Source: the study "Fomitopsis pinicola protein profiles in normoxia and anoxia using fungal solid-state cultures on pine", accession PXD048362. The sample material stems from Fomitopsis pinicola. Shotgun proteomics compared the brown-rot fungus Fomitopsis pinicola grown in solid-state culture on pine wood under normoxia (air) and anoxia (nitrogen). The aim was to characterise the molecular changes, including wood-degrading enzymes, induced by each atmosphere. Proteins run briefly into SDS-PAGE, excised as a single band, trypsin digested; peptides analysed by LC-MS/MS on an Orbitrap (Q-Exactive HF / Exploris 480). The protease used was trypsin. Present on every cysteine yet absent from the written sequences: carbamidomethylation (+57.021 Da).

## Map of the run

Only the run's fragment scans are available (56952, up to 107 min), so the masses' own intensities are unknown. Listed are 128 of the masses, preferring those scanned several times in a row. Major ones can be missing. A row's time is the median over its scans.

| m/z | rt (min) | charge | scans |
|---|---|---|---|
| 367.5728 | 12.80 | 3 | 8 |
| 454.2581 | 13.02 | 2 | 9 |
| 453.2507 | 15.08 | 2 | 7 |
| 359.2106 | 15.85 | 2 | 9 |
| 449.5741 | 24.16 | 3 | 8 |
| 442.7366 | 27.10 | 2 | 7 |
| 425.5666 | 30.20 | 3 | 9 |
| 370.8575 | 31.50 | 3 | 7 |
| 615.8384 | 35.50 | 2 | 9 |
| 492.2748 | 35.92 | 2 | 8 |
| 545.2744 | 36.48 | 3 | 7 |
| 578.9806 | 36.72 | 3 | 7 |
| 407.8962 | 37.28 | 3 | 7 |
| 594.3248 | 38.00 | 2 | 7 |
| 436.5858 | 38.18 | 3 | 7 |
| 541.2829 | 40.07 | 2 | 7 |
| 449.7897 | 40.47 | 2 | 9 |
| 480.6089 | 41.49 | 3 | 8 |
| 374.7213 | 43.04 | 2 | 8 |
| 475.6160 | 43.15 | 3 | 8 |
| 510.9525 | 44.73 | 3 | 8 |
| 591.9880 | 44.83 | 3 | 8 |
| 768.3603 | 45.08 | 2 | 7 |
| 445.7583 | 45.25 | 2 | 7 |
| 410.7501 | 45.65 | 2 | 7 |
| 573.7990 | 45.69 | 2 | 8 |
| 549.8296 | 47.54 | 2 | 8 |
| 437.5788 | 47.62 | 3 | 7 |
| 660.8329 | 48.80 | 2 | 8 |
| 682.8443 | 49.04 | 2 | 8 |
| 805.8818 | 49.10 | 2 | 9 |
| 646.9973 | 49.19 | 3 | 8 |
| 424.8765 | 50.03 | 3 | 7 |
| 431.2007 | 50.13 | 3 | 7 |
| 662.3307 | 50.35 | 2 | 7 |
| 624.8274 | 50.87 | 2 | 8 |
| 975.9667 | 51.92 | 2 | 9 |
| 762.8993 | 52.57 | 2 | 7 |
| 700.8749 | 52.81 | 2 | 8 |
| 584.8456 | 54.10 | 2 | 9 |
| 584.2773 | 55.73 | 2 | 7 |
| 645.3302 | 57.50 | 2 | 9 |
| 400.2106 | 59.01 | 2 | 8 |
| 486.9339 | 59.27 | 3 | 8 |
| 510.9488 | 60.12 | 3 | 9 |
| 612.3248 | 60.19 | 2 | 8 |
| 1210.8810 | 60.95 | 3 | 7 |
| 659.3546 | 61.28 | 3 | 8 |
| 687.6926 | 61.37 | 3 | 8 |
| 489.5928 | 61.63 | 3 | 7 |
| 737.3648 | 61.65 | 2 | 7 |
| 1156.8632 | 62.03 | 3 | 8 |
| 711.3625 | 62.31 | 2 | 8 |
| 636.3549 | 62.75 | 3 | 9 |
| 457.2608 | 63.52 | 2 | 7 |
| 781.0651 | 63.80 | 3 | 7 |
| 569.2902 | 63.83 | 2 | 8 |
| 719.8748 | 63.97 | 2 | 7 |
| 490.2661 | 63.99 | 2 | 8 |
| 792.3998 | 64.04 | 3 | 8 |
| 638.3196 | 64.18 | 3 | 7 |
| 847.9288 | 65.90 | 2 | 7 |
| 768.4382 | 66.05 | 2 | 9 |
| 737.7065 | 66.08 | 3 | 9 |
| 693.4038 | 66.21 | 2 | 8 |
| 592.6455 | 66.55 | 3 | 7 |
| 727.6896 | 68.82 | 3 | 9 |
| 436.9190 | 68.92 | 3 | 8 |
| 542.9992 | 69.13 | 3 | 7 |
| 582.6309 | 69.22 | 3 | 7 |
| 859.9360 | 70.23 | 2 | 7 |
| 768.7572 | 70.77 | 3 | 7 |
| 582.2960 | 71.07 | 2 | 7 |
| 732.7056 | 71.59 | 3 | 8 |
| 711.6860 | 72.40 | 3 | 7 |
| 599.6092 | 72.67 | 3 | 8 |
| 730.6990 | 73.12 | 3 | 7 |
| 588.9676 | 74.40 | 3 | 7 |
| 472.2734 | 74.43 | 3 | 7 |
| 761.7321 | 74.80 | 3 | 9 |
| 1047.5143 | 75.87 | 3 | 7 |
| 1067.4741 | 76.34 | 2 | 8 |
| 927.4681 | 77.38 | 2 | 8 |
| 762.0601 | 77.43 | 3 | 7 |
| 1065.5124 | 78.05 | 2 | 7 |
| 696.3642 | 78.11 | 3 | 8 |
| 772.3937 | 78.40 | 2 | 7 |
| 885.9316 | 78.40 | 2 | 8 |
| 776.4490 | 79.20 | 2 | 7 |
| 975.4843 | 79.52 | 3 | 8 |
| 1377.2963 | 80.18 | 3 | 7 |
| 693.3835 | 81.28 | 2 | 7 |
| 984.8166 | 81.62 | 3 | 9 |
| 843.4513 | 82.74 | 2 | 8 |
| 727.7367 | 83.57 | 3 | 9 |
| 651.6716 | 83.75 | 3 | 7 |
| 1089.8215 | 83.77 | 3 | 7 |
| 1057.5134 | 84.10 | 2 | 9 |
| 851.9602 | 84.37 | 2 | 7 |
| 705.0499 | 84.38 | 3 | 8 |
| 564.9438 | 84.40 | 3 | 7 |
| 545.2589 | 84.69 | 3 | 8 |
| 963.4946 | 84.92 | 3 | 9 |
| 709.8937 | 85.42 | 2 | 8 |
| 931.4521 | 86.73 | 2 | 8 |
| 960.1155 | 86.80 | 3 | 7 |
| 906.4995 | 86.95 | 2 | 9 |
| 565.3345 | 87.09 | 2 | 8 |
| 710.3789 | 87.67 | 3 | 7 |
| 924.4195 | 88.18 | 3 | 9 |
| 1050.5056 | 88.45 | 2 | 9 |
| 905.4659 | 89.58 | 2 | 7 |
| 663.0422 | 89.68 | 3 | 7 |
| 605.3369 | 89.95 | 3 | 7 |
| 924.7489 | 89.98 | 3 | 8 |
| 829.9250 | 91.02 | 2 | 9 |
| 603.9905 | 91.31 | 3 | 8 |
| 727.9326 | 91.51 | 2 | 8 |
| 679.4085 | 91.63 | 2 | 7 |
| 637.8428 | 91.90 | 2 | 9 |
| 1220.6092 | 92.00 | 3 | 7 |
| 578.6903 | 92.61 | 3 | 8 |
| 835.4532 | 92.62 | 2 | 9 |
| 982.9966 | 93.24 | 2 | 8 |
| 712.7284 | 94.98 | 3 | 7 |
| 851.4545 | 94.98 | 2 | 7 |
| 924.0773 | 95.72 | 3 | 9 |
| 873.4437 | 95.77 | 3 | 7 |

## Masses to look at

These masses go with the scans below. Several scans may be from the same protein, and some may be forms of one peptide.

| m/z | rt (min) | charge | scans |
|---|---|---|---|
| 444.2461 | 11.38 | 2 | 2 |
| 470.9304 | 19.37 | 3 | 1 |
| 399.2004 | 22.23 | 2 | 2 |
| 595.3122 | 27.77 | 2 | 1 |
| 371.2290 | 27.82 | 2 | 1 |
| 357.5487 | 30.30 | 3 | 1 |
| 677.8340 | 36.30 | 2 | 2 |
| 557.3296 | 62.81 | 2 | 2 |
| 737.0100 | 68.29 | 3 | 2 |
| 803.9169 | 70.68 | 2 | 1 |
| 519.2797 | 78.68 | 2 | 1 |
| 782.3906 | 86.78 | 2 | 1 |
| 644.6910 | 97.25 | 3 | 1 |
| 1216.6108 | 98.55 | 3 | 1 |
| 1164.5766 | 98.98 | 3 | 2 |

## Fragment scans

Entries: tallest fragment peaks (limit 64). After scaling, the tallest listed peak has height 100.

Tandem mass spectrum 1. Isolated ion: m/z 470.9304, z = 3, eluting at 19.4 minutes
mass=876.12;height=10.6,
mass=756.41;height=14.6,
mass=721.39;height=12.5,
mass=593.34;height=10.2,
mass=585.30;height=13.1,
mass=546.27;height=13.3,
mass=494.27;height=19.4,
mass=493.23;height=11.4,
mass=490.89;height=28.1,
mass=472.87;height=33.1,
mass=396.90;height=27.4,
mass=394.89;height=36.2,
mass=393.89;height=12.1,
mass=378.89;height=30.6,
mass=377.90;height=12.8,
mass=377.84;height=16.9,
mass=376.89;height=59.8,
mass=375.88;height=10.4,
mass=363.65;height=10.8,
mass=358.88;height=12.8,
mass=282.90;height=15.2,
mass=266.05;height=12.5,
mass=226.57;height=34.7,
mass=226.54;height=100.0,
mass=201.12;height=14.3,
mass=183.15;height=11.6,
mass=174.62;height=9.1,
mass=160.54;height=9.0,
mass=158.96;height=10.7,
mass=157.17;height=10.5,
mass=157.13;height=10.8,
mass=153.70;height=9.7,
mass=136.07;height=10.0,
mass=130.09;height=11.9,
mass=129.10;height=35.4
Peak identities:
- y7, 721.39
- b4, 494.27
- b5, 593.34
- y1-H2O, 129.10
- y1-NH3, 130.09
- y2-NH3, 201.12
Putative peptide: KVEHVPTGTIMAK
Confidence: good
Next best: none

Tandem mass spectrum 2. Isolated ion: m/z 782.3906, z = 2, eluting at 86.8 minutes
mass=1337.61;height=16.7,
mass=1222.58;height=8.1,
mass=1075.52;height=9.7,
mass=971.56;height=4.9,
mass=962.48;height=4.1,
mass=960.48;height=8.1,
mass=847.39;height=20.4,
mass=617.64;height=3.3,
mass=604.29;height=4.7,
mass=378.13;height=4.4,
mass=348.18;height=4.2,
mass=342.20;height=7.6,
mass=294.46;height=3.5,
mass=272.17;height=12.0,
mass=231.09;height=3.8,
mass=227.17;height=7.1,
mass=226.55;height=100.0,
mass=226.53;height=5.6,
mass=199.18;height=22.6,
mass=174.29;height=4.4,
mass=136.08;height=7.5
Peak identities:
- y2, 272.17
- y7, 847.39
- y8, 960.48
- y9, 1075.52
- y10, 1222.58
- y11, 1337.61
- b2, 227.17
- b3, 342.20
- b5, 604.29
- a2, 199.18
Putative peptide: LIDFDIMVESEPR
Confidence: firm
Next best: none

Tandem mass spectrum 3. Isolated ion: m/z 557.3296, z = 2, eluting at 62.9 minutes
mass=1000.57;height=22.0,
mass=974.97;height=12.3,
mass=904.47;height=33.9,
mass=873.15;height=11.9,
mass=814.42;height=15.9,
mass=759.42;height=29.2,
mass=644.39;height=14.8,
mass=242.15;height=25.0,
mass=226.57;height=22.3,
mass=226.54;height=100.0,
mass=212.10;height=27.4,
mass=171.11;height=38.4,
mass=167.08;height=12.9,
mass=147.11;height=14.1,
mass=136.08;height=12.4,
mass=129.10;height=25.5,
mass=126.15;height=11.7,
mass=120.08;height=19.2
Peak identities:
- y1, 147.11
- y7, 759.42
- y10, 1000.57
- b2, 171.11
- b3, 242.15
- y1-H2O, 129.10
Putative peptide: IGAIDIDVVAK
Confidence: firm
Next best: none

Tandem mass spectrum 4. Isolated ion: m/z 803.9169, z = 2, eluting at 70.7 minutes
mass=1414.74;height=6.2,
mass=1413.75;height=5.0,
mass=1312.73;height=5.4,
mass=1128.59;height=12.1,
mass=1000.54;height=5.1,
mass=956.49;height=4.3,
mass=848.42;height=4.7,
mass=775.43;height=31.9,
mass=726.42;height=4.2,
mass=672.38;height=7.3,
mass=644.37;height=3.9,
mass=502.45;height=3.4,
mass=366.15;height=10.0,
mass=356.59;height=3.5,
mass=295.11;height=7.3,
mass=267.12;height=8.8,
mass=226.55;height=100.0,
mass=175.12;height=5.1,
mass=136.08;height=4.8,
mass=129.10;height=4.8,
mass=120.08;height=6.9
Peak identities:
- y1, 175.12
- y8, 1000.54
- y9, 1128.59
- y11, 1312.73
- b2, 295.11
- b3, 366.15
- a2, 267.12
- immonium Y, 136.08
Putative peptide: MYAIQENEVLQLR
Confidence: good
Next best: none

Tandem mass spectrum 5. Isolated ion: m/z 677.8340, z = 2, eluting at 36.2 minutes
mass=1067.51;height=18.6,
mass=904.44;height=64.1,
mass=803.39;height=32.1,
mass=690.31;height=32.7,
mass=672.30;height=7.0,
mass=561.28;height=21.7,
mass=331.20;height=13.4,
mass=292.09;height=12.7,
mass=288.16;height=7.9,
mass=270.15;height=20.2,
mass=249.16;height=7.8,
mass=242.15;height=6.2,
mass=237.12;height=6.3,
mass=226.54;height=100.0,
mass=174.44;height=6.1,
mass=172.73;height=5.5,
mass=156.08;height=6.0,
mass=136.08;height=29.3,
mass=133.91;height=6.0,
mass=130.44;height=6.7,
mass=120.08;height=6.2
Peak identities:
- y5, 561.28
- y6, 690.31
- y7, 803.39
- y8, 904.44
- y9, 1067.51
- b3, 288.16
- y6-H2O, 672.30
- b3-H2O, 270.15
- immonium Y, 136.08
Putative peptide: SSLYTIENANSR
Confidence: good
Next best: none

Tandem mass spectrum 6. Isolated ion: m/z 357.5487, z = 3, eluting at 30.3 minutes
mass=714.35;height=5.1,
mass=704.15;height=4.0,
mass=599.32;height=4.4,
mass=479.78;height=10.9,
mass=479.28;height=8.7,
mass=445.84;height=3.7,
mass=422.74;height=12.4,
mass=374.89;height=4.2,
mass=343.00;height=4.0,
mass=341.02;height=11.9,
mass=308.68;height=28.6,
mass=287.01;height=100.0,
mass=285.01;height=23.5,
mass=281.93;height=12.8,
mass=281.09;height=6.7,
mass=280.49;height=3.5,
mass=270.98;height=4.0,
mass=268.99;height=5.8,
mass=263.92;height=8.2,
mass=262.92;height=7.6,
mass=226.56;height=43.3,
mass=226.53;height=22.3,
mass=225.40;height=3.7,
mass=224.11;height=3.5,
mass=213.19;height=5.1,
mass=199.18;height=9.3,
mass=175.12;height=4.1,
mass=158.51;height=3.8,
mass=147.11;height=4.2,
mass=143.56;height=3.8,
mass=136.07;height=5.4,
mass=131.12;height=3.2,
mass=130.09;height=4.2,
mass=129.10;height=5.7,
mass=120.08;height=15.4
Peak identities:
- y1, 175.12
- y5 2+, 308.68
- y7 2+, 422.74
- y8 2+, 479.28
- y5-NH3, 599.32
- y6-NH3, 714.35
- a2, 199.18
Putative peptide: ILLDGVRER
Confidence: good
Next best: none

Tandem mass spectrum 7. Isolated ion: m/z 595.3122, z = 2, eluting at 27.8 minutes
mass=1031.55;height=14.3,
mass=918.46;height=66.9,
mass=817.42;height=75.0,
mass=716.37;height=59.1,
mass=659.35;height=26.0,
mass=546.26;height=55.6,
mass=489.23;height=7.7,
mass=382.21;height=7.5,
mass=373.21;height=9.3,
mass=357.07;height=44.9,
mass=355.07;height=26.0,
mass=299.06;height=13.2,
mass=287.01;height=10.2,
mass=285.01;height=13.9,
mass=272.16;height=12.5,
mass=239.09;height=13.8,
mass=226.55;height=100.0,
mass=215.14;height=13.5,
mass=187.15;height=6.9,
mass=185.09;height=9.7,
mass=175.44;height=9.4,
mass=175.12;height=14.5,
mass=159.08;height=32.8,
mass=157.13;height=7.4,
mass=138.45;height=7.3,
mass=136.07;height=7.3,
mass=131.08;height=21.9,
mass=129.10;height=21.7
Peak identities:
- y1, 175.12
- y5, 546.26
- y6, 659.35
- y7, 716.37
- y8, 817.42
- y9, 918.46
- y10, 1031.55
- b2, 159.08
- b3, 272.16
- b4, 373.21
- a2, 131.08
- int. LT-CO, 187.15
- int. LT, 215.14
Putative peptide: SALTTGIGANER
Confidence: firm
Next best: none

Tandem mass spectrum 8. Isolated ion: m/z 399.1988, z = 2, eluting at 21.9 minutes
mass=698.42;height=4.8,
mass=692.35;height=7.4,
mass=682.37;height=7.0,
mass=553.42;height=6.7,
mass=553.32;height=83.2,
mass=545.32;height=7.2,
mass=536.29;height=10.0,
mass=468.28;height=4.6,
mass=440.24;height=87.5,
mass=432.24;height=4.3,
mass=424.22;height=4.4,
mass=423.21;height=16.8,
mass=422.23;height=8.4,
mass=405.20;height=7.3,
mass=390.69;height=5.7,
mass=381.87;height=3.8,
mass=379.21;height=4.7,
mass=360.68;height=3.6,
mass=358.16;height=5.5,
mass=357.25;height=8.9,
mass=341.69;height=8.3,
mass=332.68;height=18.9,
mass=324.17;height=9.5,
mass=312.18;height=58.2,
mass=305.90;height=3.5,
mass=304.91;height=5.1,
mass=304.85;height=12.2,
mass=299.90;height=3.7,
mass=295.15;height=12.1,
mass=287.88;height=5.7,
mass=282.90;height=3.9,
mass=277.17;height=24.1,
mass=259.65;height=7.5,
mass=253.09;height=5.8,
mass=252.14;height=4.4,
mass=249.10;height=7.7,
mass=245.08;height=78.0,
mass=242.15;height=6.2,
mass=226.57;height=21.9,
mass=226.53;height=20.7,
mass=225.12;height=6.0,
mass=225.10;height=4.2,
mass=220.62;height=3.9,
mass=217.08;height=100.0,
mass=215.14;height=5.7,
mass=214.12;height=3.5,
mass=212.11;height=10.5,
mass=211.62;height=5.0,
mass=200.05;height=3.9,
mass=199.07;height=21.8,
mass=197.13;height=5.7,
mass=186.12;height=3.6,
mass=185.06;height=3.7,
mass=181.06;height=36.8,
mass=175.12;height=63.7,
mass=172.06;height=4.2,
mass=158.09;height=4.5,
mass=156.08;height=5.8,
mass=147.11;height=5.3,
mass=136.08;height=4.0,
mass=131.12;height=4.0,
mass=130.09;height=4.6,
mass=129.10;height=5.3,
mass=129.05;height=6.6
Peak identities:
- y1, 175.12
- y2, 312.18
- y5, 553.32
- y5 2+, 277.17
- y6, 682.37
- y6 2+, 341.69
- b2, 245.08
- y1-NH3, 158.09
- y2-NH3, 295.15
- y5-NH3, 536.29
- y6-H2O 2+, 332.68
- a2, 217.08
- precursor-NH3 2+, 390.69
- int. AGL, 242.15
- int. AGLH, 379.21
Putative peptide: DEAGLHR
Confidence: fair
Next best: none

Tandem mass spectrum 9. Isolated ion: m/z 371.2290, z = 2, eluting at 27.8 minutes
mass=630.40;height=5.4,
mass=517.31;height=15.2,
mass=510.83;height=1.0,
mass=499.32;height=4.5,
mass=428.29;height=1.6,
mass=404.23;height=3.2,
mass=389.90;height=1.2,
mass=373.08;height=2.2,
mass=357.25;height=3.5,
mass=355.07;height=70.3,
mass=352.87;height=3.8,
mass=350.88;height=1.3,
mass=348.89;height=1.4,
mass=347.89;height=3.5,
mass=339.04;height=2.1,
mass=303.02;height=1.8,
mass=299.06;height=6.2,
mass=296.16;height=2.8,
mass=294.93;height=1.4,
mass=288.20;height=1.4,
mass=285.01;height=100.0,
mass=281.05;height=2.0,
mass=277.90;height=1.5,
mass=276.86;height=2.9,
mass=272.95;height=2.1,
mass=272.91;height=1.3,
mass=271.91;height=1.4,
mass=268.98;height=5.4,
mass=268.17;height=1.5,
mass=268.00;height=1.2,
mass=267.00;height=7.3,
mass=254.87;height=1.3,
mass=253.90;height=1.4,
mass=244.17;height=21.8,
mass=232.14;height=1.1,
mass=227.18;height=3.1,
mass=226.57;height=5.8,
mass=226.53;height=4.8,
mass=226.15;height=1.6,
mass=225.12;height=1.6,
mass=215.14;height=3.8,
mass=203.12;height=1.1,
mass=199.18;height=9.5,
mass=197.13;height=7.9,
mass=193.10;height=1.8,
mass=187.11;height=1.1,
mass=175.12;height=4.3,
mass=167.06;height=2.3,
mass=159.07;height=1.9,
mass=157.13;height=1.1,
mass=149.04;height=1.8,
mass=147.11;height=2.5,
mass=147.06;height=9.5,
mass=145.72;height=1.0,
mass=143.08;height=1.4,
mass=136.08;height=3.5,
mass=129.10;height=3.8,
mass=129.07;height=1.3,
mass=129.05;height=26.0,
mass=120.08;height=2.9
Peak identities:
- y1, 147.11
- y2, 244.17
- y3, 357.25
- y4, 428.29
- y5, 499.32
- y1-H2O, 129.10
- y2-H2O, 226.15
- b2-H2O, 225.12
- b3-H2O, 296.16
- a2, 215.14
Putative peptide: ELAAIPK
Confidence: good
Next best: none

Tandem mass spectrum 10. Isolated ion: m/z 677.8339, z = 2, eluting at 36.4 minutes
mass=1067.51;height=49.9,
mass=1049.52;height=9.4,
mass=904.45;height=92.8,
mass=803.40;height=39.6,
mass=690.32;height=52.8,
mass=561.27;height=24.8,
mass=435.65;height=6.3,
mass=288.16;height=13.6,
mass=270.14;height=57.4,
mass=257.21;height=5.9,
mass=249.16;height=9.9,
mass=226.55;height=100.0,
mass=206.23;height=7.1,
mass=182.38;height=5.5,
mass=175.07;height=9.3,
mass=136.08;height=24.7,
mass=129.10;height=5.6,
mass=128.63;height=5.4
Same precursor as scan 5 and at about the same time. Recurring here: scan 5's b3, y5, y6, y7, y8 and y9.
Peak identities:
- y5, 561.27
- y6, 690.32
- y7, 803.40
- y8, 904.45
- y9, 1067.51
- b2, 175.07
- b3, 288.16
- b3-H2O, 270.14
- immonium Y, 136.08
Putative peptide: SSLYTIENANSR
Confidence: firm
Next best: none

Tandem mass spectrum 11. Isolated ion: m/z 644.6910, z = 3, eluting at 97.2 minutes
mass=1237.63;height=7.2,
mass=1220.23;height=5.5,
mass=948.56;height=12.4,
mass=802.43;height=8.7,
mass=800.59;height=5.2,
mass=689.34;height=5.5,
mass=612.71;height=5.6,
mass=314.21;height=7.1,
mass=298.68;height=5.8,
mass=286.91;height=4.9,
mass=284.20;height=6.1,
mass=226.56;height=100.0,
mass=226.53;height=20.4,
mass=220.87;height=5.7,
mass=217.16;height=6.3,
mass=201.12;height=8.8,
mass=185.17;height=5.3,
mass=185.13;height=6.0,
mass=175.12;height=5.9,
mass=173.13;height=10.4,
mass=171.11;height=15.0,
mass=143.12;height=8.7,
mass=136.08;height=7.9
Peak identities:
- y1, 175.12
- y5, 689.34
- y6, 802.43
- b2, 171.11
- b3, 284.20
- a2, 143.12
- immonium Y, 136.08
Putative peptide: VALAVLEGLTYLYDVHR
Confidence: good
Next best: none

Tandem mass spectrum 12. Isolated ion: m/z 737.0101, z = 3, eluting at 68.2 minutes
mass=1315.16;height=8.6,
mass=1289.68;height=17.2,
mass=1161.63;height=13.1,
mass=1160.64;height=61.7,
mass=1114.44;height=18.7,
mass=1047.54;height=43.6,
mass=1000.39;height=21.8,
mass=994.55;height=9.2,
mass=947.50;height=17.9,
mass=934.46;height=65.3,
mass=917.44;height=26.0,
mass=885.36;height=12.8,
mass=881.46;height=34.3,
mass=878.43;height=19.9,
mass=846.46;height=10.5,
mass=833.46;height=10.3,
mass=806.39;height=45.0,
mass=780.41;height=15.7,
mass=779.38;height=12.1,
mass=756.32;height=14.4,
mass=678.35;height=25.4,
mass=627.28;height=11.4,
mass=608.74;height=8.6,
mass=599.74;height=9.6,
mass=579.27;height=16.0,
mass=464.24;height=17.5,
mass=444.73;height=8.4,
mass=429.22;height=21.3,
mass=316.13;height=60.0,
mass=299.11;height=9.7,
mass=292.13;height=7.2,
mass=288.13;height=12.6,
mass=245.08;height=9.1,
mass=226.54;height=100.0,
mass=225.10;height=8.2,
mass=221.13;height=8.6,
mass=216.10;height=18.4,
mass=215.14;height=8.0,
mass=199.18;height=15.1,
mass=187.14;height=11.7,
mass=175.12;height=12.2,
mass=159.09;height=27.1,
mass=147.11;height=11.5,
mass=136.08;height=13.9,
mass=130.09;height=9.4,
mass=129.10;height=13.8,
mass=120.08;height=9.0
Peak identities:
- y1, 147.11
- y6, 780.41
- y7, 881.46
- y8, 994.55
- b5, 627.28
- b6, 756.32
- b7, 885.36
- b8, 1000.39
- b9, 1114.44
- y1-H2O, 129.10
- y1-NH3, 130.09
- immonium Y, 136.08
Putative peptide: DREPEEEDNTLTLDEYLK
Confidence: firm
Next best: none

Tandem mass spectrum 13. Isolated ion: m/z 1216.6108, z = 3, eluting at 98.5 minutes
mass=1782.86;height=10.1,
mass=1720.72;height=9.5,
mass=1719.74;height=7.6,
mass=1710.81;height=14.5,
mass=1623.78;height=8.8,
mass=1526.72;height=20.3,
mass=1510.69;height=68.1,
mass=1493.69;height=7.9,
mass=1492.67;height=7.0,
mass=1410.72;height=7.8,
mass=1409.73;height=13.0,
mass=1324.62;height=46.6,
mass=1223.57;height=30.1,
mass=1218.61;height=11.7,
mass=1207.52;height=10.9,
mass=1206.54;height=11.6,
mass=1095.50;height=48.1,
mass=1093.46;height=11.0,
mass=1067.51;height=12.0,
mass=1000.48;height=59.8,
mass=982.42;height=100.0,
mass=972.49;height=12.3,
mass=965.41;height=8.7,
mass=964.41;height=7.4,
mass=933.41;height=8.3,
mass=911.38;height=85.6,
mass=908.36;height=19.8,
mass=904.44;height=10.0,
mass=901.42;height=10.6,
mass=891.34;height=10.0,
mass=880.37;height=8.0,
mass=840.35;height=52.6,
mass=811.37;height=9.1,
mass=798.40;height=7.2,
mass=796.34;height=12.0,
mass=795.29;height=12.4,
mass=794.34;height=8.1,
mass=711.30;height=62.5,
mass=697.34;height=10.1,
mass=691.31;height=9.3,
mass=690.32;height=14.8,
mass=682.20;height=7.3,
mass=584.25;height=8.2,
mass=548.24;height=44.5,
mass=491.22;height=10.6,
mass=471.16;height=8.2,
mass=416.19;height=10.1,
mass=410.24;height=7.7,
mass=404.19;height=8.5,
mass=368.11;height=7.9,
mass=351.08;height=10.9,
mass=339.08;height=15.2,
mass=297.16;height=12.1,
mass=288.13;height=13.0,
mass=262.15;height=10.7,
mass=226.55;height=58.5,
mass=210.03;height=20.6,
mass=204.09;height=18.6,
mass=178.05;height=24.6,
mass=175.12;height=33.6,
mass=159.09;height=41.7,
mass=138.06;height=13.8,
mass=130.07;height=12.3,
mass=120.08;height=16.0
Peak identities:
- y1, 175.12
- y2, 262.15
- y6, 690.32
- y8, 904.44
- y9, 1067.51
- y14, 1526.72
- b7, 901.42
- b8, 1000.48
- b12, 1409.73
- b13 2+, 798.40
- b6-H2O, 697.34
- a8, 972.49
- immonium W, 159.09
Putative peptide: R(+14.02)DLSDNWVPAQLWVVSQIGDSSLYTIENANSR
Confidence: speculative
Next best: RD(+14.02)LSDNWVPAQLWVVSQIGDSSLYTIENANSR (speculative); RDLSD(+14.02)NWVPAQLWVVSQIGDSSLYTIENANSR (speculative)
Too few site-determining ions to place the modification firmly.

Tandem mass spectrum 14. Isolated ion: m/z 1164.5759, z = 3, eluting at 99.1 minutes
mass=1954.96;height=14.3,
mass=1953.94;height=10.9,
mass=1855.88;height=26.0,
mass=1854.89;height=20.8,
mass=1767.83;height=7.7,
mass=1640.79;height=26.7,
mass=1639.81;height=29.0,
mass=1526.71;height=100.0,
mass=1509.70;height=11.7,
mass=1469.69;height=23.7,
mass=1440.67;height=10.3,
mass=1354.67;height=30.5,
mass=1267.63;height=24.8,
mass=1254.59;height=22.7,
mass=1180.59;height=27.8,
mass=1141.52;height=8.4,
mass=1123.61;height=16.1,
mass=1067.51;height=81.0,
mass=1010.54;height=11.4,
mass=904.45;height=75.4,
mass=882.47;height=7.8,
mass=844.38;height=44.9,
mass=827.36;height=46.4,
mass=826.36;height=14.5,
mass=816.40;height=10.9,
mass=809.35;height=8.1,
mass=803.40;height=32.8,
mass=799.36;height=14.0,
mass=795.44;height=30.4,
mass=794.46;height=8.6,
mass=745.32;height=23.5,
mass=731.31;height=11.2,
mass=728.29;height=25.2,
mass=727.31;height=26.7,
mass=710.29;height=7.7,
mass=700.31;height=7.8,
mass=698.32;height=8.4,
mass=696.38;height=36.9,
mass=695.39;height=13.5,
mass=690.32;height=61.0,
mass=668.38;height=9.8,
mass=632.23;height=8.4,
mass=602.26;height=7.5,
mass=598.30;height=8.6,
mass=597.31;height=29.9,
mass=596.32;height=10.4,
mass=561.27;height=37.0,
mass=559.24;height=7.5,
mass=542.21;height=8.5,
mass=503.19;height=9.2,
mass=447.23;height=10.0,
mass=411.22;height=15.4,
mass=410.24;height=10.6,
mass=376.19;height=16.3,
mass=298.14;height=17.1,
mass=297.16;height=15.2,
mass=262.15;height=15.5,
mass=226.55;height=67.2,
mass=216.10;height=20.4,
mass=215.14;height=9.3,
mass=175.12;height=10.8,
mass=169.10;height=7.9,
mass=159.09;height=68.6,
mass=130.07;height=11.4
Peak identities: -
Putative peptide: none found

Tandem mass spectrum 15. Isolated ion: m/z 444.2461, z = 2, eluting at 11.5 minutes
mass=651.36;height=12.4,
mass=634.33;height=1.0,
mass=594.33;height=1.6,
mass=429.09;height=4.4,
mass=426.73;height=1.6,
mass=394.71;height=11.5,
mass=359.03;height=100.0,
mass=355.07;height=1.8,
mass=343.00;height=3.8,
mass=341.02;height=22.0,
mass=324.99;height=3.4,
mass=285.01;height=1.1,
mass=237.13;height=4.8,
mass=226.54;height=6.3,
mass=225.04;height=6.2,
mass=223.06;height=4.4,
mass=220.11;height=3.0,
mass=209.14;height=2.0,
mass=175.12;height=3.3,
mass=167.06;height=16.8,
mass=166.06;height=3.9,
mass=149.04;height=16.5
Peak identities:
- y1, 175.12
- y5, 651.36
- y6 2+, 394.71
- b2, 237.13
- y5-NH3, 634.33
- b4-H2O 2+, 220.11
- a2, 209.14
Putative peptide: VHGYQKR
Confidence: firm
Next best: none

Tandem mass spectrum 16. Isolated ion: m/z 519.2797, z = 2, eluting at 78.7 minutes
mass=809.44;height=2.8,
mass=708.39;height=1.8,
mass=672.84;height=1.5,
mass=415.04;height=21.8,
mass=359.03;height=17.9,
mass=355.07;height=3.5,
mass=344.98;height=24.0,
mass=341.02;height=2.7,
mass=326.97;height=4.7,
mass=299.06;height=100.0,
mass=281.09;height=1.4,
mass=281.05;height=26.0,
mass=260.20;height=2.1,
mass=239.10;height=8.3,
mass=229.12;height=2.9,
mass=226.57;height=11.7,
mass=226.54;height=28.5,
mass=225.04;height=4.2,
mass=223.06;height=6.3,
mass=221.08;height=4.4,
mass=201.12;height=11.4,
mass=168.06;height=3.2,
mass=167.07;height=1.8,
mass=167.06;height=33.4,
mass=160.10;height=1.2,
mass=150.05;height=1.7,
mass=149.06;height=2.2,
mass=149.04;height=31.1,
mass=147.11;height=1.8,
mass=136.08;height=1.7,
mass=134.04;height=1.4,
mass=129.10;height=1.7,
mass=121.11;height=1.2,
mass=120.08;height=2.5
Peak identities:
- y1, 147.11
- y2, 260.20
- y6, 708.39
- y7, 809.44
- b2, 229.12
- y1-H2O, 129.10
- a2, 201.12
- immonium F, 120.08
Putative peptide: DLTSFVDLK
Confidence: good
Next best: none

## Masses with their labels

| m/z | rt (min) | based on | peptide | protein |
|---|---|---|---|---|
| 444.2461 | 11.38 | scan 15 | VHGYQKR | Ricin B lectin domain-containing protein (S8E2V5) |
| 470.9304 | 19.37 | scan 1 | KVEHVPTGTIMAK | Protein kinase domain-containing protein (S8EM92) |
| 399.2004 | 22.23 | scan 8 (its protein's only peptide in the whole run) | DEAGLHR (uncertain) | Uncharacterized protein (S8FMV1), if the peptide is right (rests on one peptide) |
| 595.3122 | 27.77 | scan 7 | SALTTGIGANER | GOLD domain-containing protein (S8DSU0) |
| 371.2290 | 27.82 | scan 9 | ELAAIPK | Hyaluronan/mRNA-binding protein domain-containing protein (S8EJ80) |
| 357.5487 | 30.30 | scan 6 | ILLDGVRER | GOLD domain-containing protein (S8DSU0) |
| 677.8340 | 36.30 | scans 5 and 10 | SSLYTIENANSR | Ricin B lectin domain-containing protein (S8E2V5) |
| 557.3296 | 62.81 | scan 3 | IGAIDIDVVAK | Protein kinase domain-containing protein (S8EM92) |
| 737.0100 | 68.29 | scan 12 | DREPEEEDNTLTLDEYLK | Hyaluronan/mRNA-binding protein domain-containing protein (S8EJ80) |
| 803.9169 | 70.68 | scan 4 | MYAIQENEVLQLR | BAR-domain-containing protein (S8FBZ1) |
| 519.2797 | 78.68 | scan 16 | DLTSFVDLK | BAR-domain-containing protein (S8FBZ1) |
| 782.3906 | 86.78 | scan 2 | LIDFDIMVESEPR | GOLD domain-containing protein (S8DSU0) |
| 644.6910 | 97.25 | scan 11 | VALAVLEGLTYLYDVHR | Protein kinase domain-containing protein (S8EM92) |
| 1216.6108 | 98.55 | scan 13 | R(+14.02)DLSDNWVPAQLWVVSQIGDSSLYTIENANSR (only a guess) | Ricin B lectin domain-containing protein (S8E2V5), if the peptide is right |
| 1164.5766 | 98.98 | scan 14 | unknown | - |

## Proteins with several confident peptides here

- Scans 1, 3 and 11: 3 peptides of Protein kinase domain-containing protein (FOMPIDRAFT_1039674, S8EM92, Fomitopsis schrenkii). These scans cover residues 142-154 and 216-243 of its 443 residues.
- Scans 2, 6 and 7: 3 peptides of GOLD domain-containing protein (FOMPIDRAFT_1038900, S8DSU0, Fomitopsis schrenkii). These scans cover residues 24-35, 74-82 and 111-123 of its 214 residues.
- Scans 4 and 16: 2 peptides of BAR-domain-containing protein (FOMPIDRAFT_101569, S8FBZ1, Fomitopsis schrenkii). These scans cover residues 198-219 of its 717 residues.
- Scans 5, 10 and 15: 2 peptides of Ricin B lectin domain-containing protein (FOMPIDRAFT_82435, S8E2V5, Fomitopsis schrenkii). These scans cover residues 35-41 and 61-72 of its 159 residues. Scan 13 may belong here too.
- Scans 9 and 12: 2 peptides of Hyaluronan/mRNA-binding protein domain-containing protein (FOMPIDRAFT_1021960, S8EJ80, Fomitopsis schrenkii). These scans cover residues 212-229 and 235-241 of its 363 residues.